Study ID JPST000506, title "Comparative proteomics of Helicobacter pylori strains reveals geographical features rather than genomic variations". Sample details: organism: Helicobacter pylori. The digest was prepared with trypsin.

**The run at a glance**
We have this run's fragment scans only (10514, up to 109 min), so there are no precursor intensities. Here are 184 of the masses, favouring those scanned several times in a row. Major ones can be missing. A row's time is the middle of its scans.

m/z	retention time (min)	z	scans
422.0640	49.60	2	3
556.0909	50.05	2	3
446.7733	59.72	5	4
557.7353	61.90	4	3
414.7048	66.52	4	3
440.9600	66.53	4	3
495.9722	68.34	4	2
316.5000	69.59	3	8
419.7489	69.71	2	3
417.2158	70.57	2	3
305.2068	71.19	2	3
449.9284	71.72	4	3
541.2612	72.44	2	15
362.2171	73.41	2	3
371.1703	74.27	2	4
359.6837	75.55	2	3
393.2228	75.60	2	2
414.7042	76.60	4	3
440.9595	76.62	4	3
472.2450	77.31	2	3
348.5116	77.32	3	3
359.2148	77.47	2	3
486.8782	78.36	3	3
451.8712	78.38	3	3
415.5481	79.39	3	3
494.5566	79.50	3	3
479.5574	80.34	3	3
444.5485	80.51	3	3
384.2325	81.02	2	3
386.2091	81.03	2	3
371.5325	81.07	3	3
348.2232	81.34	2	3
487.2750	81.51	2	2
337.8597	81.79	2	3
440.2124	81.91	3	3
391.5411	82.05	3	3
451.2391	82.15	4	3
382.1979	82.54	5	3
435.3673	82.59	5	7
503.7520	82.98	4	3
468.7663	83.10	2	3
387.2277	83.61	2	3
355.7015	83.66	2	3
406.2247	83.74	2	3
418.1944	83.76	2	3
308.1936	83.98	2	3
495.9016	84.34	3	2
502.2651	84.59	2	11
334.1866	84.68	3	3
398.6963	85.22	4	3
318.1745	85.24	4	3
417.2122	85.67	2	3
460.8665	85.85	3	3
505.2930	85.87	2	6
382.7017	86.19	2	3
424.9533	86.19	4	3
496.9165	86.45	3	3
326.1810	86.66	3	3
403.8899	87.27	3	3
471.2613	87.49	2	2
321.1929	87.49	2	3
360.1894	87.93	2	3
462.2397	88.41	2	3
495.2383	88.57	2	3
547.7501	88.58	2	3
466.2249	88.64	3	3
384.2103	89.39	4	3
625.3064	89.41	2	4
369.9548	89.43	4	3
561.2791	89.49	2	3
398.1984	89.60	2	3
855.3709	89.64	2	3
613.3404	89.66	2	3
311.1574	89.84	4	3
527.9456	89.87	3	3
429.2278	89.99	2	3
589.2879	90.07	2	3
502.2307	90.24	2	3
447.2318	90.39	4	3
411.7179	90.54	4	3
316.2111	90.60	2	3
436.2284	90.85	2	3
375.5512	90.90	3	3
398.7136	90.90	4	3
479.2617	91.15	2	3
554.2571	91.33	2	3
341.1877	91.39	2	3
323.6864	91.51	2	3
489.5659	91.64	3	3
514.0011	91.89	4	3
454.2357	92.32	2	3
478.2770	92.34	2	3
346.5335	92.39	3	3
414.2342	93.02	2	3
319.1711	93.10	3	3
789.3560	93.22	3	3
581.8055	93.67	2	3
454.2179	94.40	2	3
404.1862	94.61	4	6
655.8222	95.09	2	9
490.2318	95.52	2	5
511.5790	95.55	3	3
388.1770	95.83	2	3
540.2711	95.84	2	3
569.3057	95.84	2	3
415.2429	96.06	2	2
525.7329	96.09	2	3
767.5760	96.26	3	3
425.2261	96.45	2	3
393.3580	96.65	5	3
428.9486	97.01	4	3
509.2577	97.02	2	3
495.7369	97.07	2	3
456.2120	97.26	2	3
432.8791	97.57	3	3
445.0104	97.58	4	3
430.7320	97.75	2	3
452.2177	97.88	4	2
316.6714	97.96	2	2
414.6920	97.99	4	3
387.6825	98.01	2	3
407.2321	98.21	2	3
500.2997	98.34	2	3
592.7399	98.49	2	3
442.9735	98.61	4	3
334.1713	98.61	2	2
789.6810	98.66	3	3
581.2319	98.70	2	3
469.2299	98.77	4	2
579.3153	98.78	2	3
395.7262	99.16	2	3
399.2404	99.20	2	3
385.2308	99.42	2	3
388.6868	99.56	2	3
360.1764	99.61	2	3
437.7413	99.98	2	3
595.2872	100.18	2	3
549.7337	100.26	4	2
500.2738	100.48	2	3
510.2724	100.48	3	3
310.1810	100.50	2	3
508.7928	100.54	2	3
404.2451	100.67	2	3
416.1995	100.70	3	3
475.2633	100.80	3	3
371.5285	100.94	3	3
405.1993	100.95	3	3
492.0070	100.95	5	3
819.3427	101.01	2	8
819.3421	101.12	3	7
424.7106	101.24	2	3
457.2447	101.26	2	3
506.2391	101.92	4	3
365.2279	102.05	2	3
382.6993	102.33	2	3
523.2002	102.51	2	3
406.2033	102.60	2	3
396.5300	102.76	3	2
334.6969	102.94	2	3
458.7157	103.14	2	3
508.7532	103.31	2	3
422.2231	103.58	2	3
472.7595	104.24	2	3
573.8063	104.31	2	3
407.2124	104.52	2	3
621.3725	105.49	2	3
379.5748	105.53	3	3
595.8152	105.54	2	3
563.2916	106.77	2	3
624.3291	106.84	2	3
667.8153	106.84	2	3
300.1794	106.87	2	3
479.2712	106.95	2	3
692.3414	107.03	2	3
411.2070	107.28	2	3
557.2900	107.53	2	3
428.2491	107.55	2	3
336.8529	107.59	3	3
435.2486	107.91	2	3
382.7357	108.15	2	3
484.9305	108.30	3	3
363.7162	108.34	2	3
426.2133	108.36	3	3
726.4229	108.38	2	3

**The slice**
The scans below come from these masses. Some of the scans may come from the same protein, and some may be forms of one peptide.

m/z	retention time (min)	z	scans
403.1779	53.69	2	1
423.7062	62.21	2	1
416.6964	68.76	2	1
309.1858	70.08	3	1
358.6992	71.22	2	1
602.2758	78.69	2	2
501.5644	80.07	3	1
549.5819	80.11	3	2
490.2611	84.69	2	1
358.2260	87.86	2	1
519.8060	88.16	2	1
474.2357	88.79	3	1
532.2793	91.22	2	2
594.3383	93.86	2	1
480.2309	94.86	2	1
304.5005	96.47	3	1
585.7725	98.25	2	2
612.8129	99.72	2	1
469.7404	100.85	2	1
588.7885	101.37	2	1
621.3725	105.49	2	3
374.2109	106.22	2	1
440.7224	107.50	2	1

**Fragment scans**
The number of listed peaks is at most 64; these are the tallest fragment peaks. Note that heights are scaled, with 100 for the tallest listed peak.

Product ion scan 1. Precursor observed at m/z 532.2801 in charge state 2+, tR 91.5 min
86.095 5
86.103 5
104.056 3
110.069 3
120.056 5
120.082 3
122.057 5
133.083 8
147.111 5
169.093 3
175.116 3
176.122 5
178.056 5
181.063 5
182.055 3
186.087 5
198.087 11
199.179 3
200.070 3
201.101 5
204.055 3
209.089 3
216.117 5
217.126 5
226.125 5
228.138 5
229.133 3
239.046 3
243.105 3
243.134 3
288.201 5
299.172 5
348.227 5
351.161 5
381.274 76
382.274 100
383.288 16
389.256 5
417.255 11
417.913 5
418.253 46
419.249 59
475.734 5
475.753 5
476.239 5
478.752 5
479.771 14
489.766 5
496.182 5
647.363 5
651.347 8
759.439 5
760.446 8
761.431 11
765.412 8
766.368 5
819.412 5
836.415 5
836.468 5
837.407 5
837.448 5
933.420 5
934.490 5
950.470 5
Sequences that fit:
  INANFDNKK (90%)
Source protein: Probable chromosome-partitioning protein ParB (parB, O25758)
Ions assigned: 651.347 [y5] | 765.412 [y6] | 86.095 [immonium L/I] | 147.111 [y1] | 228.138 [b2] | 299.172 [b3] | 389.256 [y3] | 475.734 [y8^2+] | 476.239 [y8^2+ M+1] | 819.412 [y7-NH3] | 836.415 [y7] | 837.407 [y7 M+1] | 933.420 [y8-NH3] | 950.470 [y8] | 120.082 [immonium F]

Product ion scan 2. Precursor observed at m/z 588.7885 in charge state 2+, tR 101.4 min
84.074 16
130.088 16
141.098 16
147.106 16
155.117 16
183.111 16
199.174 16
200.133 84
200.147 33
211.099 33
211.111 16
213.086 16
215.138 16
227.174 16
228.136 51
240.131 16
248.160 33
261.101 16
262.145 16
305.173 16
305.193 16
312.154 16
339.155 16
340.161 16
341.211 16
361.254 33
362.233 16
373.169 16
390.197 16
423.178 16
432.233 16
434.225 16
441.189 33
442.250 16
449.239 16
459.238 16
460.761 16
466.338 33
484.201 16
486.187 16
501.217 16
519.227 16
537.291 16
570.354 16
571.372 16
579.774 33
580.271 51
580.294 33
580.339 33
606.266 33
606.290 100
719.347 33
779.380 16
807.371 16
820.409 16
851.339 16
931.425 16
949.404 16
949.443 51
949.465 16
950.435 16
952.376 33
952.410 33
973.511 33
Sequences that fit:
  QVETISEQDK (50%)
  QVETLSEQDK (50%)
The I/L forms fit the peaks equally well.
Source protein: Heme chaperone HemW (CV728_01225, A0A518YDU6)
Ions assigned (top candidate): 200.133 [a2] | 228.136 [b2] | 580.271 [parent-NH3^2+] | 949.443 [y8] | 441.189 [b4-NH3] | 579.774 [parent-H2O^2+] | 606.266 [y5] | 719.347 [y6] | 130.088 [y1-NH3] | 211.111 [b2-NH3] | 262.145 [y2] | 339.155 [b3-H2O] | 340.161 [b3-NH3] | 373.169 [y3-NH3] | 390.197 [y3] | 501.217 [y4-H2O] | 519.227 [y4] | 820.409 [y7] | 931.425 [y8-H2O] | 950.435 [y8 M+1]

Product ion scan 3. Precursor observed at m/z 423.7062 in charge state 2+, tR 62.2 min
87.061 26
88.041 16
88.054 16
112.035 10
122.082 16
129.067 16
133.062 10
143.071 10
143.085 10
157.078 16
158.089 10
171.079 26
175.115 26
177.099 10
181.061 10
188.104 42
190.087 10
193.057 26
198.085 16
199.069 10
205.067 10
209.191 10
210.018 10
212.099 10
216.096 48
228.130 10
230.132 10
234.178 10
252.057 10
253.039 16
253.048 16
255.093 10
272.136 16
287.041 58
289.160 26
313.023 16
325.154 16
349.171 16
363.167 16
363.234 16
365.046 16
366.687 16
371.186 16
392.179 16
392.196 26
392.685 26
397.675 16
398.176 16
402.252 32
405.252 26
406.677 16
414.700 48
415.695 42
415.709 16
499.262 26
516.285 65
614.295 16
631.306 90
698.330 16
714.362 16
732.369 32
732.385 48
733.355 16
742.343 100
Sequences that fit:
  NTDNLNR (99%)
Source protein: UPF0174 protein HP_1588 (HP_1588, O26107) (or a close relative)
Ions assigned: 631.306 [y5] | 516.285 [y4] | 216.096 [b2] | 414.700 [parent-H2O^2+] | 188.104 [a2] | 402.252 [y3] | 732.369 [y6] | 175.115 [y1] | 289.160 [y2] | 499.262 [y4-NH3] | 88.041 [immonium D] | 198.085 [b2-H2O] | 272.136 [y2-NH3] | 366.687 [y6^2+] | 614.295 [y5-NH3] | 714.362 [y6-H2O] | 158.089 [y1-NH3] | 199.069 [b2-NH3]

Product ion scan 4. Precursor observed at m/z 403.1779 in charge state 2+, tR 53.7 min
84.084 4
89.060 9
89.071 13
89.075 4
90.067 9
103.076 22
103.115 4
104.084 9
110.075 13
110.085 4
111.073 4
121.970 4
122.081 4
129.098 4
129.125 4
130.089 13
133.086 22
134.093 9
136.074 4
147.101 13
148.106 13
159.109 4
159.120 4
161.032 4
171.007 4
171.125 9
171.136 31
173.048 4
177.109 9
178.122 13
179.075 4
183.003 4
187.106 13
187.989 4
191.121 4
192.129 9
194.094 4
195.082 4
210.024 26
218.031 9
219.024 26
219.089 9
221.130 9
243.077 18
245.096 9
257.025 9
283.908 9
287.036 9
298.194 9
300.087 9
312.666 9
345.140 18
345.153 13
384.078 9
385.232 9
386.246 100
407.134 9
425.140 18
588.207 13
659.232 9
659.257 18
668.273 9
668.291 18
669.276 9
Sequences that fit:
  HGDDYAK (90%)
Source protein: UPF0174 protein HP_1588 (HP_1588, O26107) (or a close relative)
Ions assigned: 425.140 [b4] | 668.291 [y6] | 110.075 [a1] | 130.089 [y1-NH3] | 588.207 [b5] | 407.134 [b4-H2O] | 659.232 [b6] | 136.074 [immonium Y] | 195.082 [b2]

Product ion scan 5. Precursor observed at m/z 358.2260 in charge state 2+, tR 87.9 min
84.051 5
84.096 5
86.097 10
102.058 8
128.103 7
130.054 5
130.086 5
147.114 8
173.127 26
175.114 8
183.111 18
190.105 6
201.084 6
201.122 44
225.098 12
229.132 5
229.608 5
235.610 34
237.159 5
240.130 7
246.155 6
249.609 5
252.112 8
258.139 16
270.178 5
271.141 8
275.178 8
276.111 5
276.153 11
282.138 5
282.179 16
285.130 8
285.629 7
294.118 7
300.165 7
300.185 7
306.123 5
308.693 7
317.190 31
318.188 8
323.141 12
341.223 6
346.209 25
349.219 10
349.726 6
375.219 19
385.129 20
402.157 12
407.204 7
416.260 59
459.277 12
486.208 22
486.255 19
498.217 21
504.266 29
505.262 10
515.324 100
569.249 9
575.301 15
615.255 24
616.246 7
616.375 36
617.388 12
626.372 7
Sequences that fit:
  VTVVAAR (99%)
Source protein: Small ribosomal subunit protein uS3 (rpsC, Q9ZJR9)
Ions assigned: 515.324 [y5] | 416.260 [y4] | 201.122 [b2] | 616.375 [y6] | 317.190 [y3] | 173.127 [a2] | 183.111 [b2-H2O] | 282.179 [b3-H2O] | 617.388 [y6 M+1] | 349.219 [parent-H2O^2+] | 175.114 [y1] | 318.188 [y3 M+1] | 300.165 [y3-NH3] | 300.185 [b3] | 308.693 [y6^2+] | 246.155 [y2] | 349.726 [parent-H2O^2+ M+1] | 229.132 [y2-NH3] | 270.178 [VVA internal]

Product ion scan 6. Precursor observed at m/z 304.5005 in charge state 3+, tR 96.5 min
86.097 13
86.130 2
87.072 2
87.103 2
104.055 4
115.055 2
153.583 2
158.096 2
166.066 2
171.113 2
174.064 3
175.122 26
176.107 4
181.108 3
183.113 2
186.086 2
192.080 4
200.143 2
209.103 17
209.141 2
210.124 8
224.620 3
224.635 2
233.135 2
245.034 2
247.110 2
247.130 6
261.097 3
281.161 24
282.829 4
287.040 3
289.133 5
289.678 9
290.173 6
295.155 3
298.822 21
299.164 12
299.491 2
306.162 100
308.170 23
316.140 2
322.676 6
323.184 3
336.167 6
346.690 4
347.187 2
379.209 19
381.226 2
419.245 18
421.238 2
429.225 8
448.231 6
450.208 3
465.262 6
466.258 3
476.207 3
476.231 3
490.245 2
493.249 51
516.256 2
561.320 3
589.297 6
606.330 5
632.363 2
Sequences that fit:
  AHVANIMR (99%)
Source protein: Probable chromosome-partitioning protein ParB (parB, O25758)
Ions assigned: 306.162 [y2] | 493.249 [b5] | 175.122 [y1] | 308.170 [b3] | 298.822 [parent-NH3^3+] | 379.209 [b4] | 419.245 [y3] | 209.103 [b2] | 86.097 [immonium L/I] | 210.124 [y3^2+] | 589.297 [b6-NH3] | 247.130 [b5^2+] | 465.262 [a5] | 289.133 [y2-NH3] | 606.330 [b6] | 104.055 [immonium M] | 295.155 [b6-NH3^2+] | 476.231 [b5-NH3] | 181.108 [a2] | 466.258 [a5 M+1] | 158.096 [y1-NH3] | 516.256 [y4-NH3] | 153.583 [y2^2+] | 171.113 [VA internal] | 186.086 [AN internal]

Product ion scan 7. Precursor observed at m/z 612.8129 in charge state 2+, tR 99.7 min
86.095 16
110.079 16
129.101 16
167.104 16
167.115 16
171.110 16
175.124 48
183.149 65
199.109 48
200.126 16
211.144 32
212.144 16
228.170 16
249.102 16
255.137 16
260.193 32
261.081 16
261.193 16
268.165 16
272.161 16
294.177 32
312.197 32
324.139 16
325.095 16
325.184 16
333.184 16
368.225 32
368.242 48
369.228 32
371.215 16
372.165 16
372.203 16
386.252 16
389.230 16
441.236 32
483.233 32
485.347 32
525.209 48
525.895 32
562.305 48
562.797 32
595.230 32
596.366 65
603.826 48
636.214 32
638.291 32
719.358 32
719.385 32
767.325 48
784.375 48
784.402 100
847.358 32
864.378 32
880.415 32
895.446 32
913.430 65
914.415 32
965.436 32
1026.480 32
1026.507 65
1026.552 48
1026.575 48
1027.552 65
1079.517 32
Sequences that fit:
  TPLESNGHEIK (99%)
Source protein: a variant or close relative of site-specific DNA-methyltransferase (adenine-specific) (RGC53_01915, A0AAW8XEM9)
Ions assigned: 784.402 [y7] | 913.430 [y8] | 1026.507 [y9] | 199.109 [b2] | 562.305 [y10^2+] | 603.826 [parent-H2O^2+] | 260.193 [y2] | 294.177 [b3-H2O] | 312.197 [b3] | 441.236 [b4] | 483.233 [b9^2+] | 562.797 [y10^2+ M+1] | 895.446 [y8-H2O] | 965.436 [b9] | 86.095 [immonium L/I] | 129.101 [y1-H2O] | 171.110 [a2] | 371.215 [y3-H2O] | 372.203 [y3-NH3] | 389.230 [y3]

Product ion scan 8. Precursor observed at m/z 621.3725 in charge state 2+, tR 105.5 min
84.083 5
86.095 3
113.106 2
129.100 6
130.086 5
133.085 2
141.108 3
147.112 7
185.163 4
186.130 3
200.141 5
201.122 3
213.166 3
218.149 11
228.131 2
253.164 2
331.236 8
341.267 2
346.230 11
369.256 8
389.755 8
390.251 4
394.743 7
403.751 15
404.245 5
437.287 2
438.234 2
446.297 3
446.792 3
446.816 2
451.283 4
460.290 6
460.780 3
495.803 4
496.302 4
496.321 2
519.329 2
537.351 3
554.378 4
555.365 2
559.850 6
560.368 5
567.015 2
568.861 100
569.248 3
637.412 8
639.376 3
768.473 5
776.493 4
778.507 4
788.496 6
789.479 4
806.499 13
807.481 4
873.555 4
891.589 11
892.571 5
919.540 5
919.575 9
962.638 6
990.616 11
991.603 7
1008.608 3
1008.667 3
Sequences that fit: unidentified

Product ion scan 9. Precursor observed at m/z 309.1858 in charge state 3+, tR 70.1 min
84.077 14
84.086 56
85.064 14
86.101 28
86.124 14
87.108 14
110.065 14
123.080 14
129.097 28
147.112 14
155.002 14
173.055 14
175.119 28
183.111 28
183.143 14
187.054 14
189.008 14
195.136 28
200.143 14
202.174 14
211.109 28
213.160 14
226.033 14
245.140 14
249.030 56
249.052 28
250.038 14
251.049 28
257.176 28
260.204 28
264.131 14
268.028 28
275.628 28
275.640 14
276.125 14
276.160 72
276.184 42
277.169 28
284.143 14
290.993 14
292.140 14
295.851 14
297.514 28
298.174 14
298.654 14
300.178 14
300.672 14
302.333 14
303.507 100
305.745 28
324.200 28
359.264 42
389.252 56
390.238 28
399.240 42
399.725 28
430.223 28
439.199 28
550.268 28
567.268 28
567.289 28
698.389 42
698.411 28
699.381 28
Sequences that fit:
  KVSDHVLK (99%)
Source protein: Outer membrane protein (HPATCC43504_00628, A0AAD1G3P7)
Ions assigned: 303.507 [parent-NH3^3+] | 359.264 [y3] | 399.240 [y7^2+] | 698.389 [y6] | 260.204 [y2] | 390.238 [b7^2+] | 430.223 [b4] | 439.199 [VSDH internal] | 550.268 [b5-NH3] | 567.289 [b5] | 699.381 [y6 M+1] | 147.112 [y1] | 275.640 [b5-NH3^2+] | 284.143 [b5^2+] | 298.174 [b3-NH3]

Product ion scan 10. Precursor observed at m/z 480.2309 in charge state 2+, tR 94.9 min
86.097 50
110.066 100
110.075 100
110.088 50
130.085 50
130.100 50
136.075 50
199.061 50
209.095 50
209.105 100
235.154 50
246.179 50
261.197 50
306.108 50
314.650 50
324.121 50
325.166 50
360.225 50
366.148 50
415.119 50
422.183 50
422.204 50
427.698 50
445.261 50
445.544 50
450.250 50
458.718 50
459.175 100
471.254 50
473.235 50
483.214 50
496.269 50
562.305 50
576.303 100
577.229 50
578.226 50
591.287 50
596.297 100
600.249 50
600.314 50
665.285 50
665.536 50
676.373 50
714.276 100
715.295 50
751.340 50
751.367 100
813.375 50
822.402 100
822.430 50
Sequences that fit:
  HADFENVK (99%)
Source protein: Protein GrpE (grpE, A0AAE7DTC8)
Ions assigned: 110.075 [a1] | 209.105 [b2] | 714.276 [b6] | 751.367 [y6] | 822.402 [y7] | 130.085 [y1-NH3] | 246.179 [y2] | 306.108 [b3-H2O] | 324.121 [b3] | 360.225 [y3] | 471.254 [y4-H2O] | 600.249 [b5] | 813.375 [b7]

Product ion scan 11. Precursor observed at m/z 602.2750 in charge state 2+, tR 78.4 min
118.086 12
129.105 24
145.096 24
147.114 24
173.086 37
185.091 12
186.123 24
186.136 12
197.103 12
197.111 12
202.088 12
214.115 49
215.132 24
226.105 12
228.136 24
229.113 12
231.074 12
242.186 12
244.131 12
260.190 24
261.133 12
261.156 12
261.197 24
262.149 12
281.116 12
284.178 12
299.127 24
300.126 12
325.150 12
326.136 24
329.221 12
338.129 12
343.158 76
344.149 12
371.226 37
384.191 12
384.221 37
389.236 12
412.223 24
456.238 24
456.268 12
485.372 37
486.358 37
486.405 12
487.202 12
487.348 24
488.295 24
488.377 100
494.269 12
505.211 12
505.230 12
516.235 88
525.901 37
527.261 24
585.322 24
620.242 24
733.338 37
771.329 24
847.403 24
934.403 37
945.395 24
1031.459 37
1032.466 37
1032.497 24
Sequences that fit:
  TAPSNIDEDNK (99%)
Source protein: Small ribosomal subunit protein uS3 (rpsC, Q9ZJR9)
Ions assigned: 516.235 [y9^2+] | 343.158 [NID internal] | 173.086 [b2] | 733.338 [y6] | 934.403 [y8] | 1031.459 [y9] | 1032.466 [y9 M+1] | 129.105 [y1-H2O] | 145.096 [a2] | 147.114 [y1] | 412.223 [PSNI internal] | 620.242 [y5] | 847.403 [y7] | 244.131 [y2-NH3] | 261.156 [y2] | 487.202 [y4-H2O] | 505.230 [y4]

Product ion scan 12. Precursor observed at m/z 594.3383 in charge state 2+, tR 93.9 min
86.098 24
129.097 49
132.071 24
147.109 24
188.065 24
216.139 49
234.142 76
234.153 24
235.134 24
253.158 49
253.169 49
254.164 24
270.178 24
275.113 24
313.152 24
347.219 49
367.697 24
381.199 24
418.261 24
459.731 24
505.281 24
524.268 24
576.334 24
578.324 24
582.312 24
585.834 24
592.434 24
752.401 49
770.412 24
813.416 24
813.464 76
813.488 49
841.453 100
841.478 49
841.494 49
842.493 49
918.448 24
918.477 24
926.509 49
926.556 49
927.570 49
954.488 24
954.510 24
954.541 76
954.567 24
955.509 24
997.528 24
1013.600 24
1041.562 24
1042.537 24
Sequences that fit:
  EERLKNALSK (75%)
  other (25%)
Source protein: a variant or close relative of Glycine--tRNA ligase alpha subunit (glyQ, P56453), if the peptide is right
Ions assigned: 841.453 [b7] | 234.142 [y2] | 954.541 [b8] | 216.139 [y2-H2O] | 347.219 [y3] | 752.401 [b6-H2O] | 86.098 [immonium L/I] | 147.109 [y1] | 418.261 [y4] | 585.834 [parent-NH3^2+] | 770.412 [b6] | 1041.562 [b9]

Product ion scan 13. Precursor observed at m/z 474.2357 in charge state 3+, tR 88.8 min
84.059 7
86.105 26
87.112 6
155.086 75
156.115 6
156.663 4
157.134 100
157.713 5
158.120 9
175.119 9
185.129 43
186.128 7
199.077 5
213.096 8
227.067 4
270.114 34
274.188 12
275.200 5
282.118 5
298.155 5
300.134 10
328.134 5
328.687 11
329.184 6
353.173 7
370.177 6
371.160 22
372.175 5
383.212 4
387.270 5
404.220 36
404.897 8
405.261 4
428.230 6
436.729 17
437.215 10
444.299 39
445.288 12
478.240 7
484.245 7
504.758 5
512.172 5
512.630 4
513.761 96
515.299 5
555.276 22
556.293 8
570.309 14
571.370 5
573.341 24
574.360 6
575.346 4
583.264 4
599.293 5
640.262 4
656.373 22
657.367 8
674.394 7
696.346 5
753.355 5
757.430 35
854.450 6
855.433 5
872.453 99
Sequences that fit:
  FSFGQNALQH[+57.0215]SK (35%)
  FSFGQNALQHSK[+57.0215] (5%)
  other (60%)
Too few site-determining ions to place the modification firmly.
Source protein: Ribonuclease Y (rny, Q9ZL83), if the peptide is right
Ions assigned (top candidate): 556.293 [y4] | 428.230 [y3] | 854.450 [y7]

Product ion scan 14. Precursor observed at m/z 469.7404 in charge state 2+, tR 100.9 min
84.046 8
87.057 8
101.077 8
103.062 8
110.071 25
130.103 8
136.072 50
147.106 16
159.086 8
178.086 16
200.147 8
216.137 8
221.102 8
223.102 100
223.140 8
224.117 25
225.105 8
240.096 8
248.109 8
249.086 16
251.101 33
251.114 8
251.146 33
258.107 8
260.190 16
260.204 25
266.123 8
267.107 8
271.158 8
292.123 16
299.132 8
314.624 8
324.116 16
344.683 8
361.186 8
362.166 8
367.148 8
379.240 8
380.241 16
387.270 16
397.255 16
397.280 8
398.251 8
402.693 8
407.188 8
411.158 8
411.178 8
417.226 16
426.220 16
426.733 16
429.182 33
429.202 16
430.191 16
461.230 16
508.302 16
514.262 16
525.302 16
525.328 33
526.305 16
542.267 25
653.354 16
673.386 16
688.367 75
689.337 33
Sequences that fit:
  SYYQHLK (99%)
Source protein: UDP-N-acetylmuramoyl-L-alanyl-D-glutamate--2,6-diaminopimelate ligase (murE, O26027)
Ions assigned: 223.102 [a2] | 688.367 [y5] | 136.072 [immonium Y] | 251.101 [b2] | 429.182 [YQH internal] | 110.071 [immonium H] | 542.267 [YQHL internal] | 147.106 [y1] | 260.190 [y2] | 380.241 [y3-NH3] | 397.255 [y3] | 426.220 [y6^2+] | 430.191 [YQH internal M+1] | 461.230 [parent-NH3^2+] | 508.302 [y4-NH3] | 525.302 [y4] | 84.046 [immonium Q-NH3] | 344.683 [y5^2+] | 379.240 [y3-H2O] | 398.251 [y3 M+1]

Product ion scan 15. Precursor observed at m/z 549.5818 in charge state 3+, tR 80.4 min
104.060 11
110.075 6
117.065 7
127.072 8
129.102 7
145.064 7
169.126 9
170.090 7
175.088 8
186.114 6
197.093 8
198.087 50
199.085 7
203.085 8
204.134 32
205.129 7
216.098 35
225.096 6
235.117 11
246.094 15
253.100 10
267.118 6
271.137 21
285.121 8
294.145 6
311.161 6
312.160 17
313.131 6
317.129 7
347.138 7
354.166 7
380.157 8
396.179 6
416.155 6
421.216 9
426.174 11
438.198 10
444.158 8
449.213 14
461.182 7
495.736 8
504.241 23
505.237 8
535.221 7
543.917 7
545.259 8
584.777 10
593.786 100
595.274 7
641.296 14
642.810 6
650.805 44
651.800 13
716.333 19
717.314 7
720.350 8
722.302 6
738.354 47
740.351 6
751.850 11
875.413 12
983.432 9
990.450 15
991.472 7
Sequences that fit:
  GSAMNPVDHPHGGGEGK (99%)
Source protein: Large ribosomal subunit protein uL2 (rplB, P56030)
Ions assigned: 593.786 [y12^2+] | 198.087 [b3-H2O] | 738.354 [y8] | 650.805 [y13^2+] | 216.098 [b3] | 204.134 [y2] | 504.241 [y6] | 716.333 [y14^2+] | 312.160 [PVD internal] | 246.094 [MN internal] | 990.450 [y10] | 641.296 [y7] | 449.213 [PVDH internal] | 875.413 [y9] | 235.117 [HP internal] | 751.850 [y15^2+] | 584.777 [y12-H2O^2+] | 545.259 [y11^2+] | 175.088 [AM-CO internal] | 444.158 [b5-NH3] | 203.085 [AM internal] | 720.350 [y8-H2O] | 505.237 [y6 M+1] | 145.064 [b2] | 543.917 [parent-NH3^3+] | 129.102 [y1-H2O] | 347.138 [b4] | 117.065 [a2] | 317.129 [AMN internal] | 535.221 [PHGGGE internal] | 461.182 [b5] | 722.302 [b15^2+]

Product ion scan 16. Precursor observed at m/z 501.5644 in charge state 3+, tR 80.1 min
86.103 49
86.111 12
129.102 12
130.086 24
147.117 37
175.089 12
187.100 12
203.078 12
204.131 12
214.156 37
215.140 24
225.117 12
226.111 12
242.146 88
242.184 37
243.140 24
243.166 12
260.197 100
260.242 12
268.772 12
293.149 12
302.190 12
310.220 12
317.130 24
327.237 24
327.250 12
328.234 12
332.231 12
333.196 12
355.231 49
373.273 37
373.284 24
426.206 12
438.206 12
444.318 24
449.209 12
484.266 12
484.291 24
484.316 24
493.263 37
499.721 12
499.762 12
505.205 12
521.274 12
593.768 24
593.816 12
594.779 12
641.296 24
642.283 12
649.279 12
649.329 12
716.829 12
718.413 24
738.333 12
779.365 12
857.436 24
Against scan 15, the neutral mass is about 144.05 Da lighter. Shared peaks include that scan's y2 and y7. Moved by the same mass: scan 15's b5 to 317.130 (b3 here).
Sequences that fit:
  AMNPVDHPHGGGEGK (99%)
Source protein: Large ribosomal subunit protein uL2 (rplB, P56030)
Ions assigned: 147.117 [y1] | 130.086 [y1-NH3] | 317.130 [b3] | 593.768 [y12^2+] | 641.296 [y7] | 129.102 [y1-H2O] | 175.089 [a2] | 187.100 [y2-NH3] | 203.078 [b2] | 204.131 [y2] | 438.206 [y9^2+] | 642.283 [y13-NH3^2+] | 738.333 [y8]

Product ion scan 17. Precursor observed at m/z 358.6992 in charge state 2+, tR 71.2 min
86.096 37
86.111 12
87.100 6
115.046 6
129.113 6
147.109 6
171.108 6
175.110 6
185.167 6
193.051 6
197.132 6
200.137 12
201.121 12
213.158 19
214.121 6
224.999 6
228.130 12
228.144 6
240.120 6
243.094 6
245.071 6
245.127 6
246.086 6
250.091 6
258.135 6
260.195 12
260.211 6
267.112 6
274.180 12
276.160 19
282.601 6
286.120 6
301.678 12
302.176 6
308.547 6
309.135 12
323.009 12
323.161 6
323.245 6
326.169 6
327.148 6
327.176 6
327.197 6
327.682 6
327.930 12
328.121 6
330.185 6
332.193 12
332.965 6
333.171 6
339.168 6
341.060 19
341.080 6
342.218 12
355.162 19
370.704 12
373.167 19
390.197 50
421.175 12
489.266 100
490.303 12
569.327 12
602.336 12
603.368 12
Sequences that fit:
  GGIVNEK (99%)
Source protein: D-3-phosphoglycerate dehydrogenase (A0A6F8E8B2)
Ions assigned: 489.266 [y4] | 390.197 [y3] | 86.096 [immonium L/I] | 213.158 [IV internal] | 276.160 [y2] | 373.167 [y3-NH3] | 200.137 [a3] | 228.130 [b3] | 301.678 [y5^2+] | 602.336 [y5] | 87.100 [immonium L/I M+1] | 115.046 [b2] | 147.109 [y1] | 171.108 [GI internal] | 245.127 [y4^2+] | 258.135 [y2-H2O] | 302.176 [y5^2+ M+1] | 327.197 [b4] | 330.185 [y6^2+]

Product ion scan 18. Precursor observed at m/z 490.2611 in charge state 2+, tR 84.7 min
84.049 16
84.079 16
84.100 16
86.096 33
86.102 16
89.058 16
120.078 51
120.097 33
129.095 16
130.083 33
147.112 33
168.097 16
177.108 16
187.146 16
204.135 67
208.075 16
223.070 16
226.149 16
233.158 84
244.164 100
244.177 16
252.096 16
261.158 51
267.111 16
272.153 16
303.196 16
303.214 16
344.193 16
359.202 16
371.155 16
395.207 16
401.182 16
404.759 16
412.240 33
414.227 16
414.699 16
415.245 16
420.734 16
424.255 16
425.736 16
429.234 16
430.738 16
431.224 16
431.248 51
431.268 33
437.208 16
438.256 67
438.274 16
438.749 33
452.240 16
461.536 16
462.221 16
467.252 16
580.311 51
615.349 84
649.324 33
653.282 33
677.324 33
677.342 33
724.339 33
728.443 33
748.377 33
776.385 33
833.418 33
Sequences that fit:
  EYREVVGK (90%)
Source protein: NADH-quinone oxidoreductase (HPKE_14230, A0A7G1HP99)
Ions assigned: 204.135 [y2] | 130.083 [y1-NH3] | 147.112 [y1] | 649.324 [a5] | 677.324 [b5] | 776.385 [b6] | 833.418 [b7] | 84.079 [immonium K-NH3] | 303.196 [y3] | 425.736 [y7^2+]

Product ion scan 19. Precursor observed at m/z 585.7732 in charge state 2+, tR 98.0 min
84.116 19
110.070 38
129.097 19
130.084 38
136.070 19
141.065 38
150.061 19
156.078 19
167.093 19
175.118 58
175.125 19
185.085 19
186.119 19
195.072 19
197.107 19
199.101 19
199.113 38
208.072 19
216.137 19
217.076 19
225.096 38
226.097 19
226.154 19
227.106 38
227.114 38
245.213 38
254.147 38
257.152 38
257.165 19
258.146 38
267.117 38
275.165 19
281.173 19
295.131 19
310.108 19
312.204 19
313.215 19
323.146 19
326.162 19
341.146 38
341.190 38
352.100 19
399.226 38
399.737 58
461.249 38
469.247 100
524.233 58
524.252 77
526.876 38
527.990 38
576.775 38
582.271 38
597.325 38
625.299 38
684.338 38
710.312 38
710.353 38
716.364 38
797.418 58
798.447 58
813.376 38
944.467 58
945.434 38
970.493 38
Sequences that fit:
  PENGGPTNEQK (80%)
  other (20%)
Source protein: Tautomerase (B0X64_07540, A0A086RNY5) (or a close relative), if the peptide is right
Ions assigned: 944.467 [y9] | 130.084 [y1-NH3] | 199.113 [a2] | 227.106 [b2] | 258.146 [y2-NH3] | 341.146 [b3] | 576.775 [parent-H2O^2+] | 716.364 [y6] | 813.376 [y8-NH3] | 257.165 [y2-H2O] | 275.165 [y2] | 323.146 [b3-H2O]

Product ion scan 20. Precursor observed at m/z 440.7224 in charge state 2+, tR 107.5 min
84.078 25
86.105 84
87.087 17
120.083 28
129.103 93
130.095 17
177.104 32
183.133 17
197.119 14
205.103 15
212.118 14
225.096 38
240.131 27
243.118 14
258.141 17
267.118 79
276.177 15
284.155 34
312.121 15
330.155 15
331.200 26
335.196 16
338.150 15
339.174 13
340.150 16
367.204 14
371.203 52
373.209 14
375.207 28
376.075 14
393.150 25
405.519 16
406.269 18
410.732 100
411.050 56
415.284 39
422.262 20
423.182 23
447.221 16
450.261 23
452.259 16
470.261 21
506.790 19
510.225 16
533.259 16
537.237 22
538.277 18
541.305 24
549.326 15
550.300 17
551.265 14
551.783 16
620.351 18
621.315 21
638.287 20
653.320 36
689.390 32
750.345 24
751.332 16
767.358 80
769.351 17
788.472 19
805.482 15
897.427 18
Sequences that fit:
  KESYEPK (30%)
  other (70%)
Source protein: IS701 family transposase (BB451_07505, A0AB73QNB7), if the peptide is right
Ions assigned: 129.103 [y1-H2O] | 240.131 [b2-H2O] | 84.078 [immonium K-NH3] | 258.141 [b2] | 373.209 [y3]

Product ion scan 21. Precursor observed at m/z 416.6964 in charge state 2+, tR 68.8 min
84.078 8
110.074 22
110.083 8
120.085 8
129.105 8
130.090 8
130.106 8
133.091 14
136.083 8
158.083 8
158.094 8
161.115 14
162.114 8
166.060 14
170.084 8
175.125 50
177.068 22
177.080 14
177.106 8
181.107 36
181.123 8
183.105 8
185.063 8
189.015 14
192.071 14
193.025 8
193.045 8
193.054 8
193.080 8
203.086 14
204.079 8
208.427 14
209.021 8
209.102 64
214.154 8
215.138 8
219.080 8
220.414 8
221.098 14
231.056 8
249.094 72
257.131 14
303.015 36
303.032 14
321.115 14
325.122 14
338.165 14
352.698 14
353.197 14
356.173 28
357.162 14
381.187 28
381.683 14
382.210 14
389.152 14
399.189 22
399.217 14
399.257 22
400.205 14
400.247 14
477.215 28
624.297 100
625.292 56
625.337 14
Sequences that fit:
  AHFAC[+57.0215]AR (98%)
Source protein: a variant or close relative of Methionine--tRNA ligase (metG, P56127)
Ions assigned: 624.297 [y5] | 209.102 [b2] | 625.292 [y5 M+1] | 175.125 [y1] | 181.107 [a2] | 356.173 [b3] | 381.187 [y6^2+] | 477.215 [y4] | 110.074 [immonium H] | 338.165 [b3-H2O] | 381.683 [y6^2+ M+1] | 389.152 [y3-NH3] | 158.094 [y1-NH3]

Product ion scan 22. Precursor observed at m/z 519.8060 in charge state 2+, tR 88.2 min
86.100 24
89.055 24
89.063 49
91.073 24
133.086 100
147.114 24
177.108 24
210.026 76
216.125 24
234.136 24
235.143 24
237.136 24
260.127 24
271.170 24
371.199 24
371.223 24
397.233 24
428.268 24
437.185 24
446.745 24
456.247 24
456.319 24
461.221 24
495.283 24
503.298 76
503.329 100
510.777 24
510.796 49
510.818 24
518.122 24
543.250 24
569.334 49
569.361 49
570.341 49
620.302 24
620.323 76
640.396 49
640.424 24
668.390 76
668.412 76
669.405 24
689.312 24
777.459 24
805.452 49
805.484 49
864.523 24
Sequences that fit:
  GRLEIVHSK (99%)
Source protein: UDP-N-acetylmuramoyl-L-alanyl-D-glutamate--2,6-diaminopimelate ligase (murE, O26027)
Ions assigned: 668.412 [b6] | 510.796 [parent-H2O^2+] | 569.334 [b5] | 805.484 [b7] | 147.114 [y1] | 216.125 [y2-H2O] | 234.136 [y2] | 371.199 [y3] | 446.745 [b8^2+] | 456.247 [b4] | 669.405 [b6 M+1] | 777.459 [a7]

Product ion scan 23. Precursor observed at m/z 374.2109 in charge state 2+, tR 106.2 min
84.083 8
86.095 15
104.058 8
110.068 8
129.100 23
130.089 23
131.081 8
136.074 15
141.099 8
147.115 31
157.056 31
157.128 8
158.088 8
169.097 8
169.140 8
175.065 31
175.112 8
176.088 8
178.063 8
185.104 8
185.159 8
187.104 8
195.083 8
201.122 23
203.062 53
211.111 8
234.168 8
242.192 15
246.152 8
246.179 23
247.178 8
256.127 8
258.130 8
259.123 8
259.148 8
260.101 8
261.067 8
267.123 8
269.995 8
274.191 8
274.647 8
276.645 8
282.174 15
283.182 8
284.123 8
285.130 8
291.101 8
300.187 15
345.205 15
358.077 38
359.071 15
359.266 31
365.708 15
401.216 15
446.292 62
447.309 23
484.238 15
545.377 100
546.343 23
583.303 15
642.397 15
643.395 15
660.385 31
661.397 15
Sequences that fit:
  SDVSIVK (90%)
Source protein: CagY like protein (B0X56_00870, A0ABD6QYZ0)
Ions assigned: 545.377 [y5] | 446.292 [y4] | 203.062 [b2] | 147.115 [y1] | 175.065 [a2] | 359.266 [y3] | 660.385 [y6] | 129.100 [y1-H2O] | 130.089 [y1-NH3] | 201.122 [SI internal] | 246.179 [y2] | 86.095 [immonium L/I] | 282.174 [VSI-H2O internal] | 300.187 [VSI internal] | 365.708 [parent-NH3^2+] | 484.238 [b5-H2O] | 583.303 [b6-H2O] | 642.397 [y6-H2O] | 661.397 [y6 M+1] | 84.083 [immonium K-NH3] | 169.097 [VS-H2O internal] | 187.104 [VS internal] | 247.178 [y2 M+1] | 284.123 [b3-H2O]

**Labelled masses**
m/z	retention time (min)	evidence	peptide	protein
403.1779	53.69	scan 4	HGDDYAK	HP_1588 (or a close relative)
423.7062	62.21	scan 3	NTDNLNR	HP_1588 (or a close relative)
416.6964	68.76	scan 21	AHFAC[+57.0215]AR	a variant or close relative of metG
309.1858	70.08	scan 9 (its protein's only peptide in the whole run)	KVSDHVLK	Outer membrane protein (A0AAD1G3P7) (rests on one peptide)
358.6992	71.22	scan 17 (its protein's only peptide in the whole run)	GGIVNEK	D-3-phosphoglycerate dehydrogenase (A0A6F8E8B2) (rests on one peptide)
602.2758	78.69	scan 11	TAPSNIDEDNK	rpsC
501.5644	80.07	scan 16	AMNPVDHPHGGGEGK	rplB
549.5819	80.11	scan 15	GSAMNPVDHPHGGGEGK	rplB
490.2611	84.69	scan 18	EYREVVGK	NADH-quinone oxidoreductase (A0A7G1HP99)
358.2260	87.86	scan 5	VTVVAAR	rpsC
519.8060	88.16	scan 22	GRLEIVHSK	murE
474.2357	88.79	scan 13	FSFGQNALQH[+57.0215]SK (only a guess)	rny, if the peptide is right
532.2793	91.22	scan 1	INANFDNKK	parB
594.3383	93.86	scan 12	EERLKNALSK (uncertain)	a variant or close relative of glyQ, if the peptide is right
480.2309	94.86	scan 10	HADFENVK	grpE
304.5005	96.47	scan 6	AHVANIMR	parB
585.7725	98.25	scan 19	PENGGPTNEQK (uncertain)	Tautomerase (A0A086RNY5) (or a close relative), if the peptide is right
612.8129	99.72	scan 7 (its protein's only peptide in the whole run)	TPLESNGHEIK	a variant or close relative of site-specific DNA-methyltransferase (adenine-specific) (A0AAW8XEM9) (rests on one peptide)
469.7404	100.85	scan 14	SYYQHLK	murE
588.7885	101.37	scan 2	QVETISEQDK (I or L uncertain)	Heme chaperone HemW (A0A518YDU6)
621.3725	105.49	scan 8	unknown	-
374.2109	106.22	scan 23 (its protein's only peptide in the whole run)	SDVSIVK	CagY like protein (A0ABD6QYZ0) (rests on one peptide)
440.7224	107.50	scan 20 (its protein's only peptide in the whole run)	KESYEPK (only a guess)	IS701 family transposase (A0AB73QNB7), if the peptide is right (rests on one peptide)

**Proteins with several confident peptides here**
- Scans 1 and 6: 2 peptides of Probable chromosome-partitioning protein ParB (parB, O25758). These scans cover residues 160-167 and 226-234 of its 290 residues.
- Scans 3 and 4: 2 peptides of UPF0174 protein HP_1588 (HP_1588, O26107). These scans cover residues 50-56 and 140-146 of its 253 residues. Each could also come from a close relative.
- Scans 5 and 11: 2 peptides of Small ribosomal subunit protein uS3 (rpsC, Q9ZJR9). These scans cover residues 28-38 and 66-72 of its 234 residues.
- Scans 14 and 22: 2 peptides of UDP-N-acetylmuramoyl-L-alanyl-D-glutamate--2,6-diaminopimelate ligase (murE, O26027). These scans cover residues 296-304 and 439-445 of its 447 residues.
- Scans 15 and 16: 2 peptides of Large ribosomal subunit protein uL2 (rplB, P56030). These scans cover residues 223-239 of its 276 residues.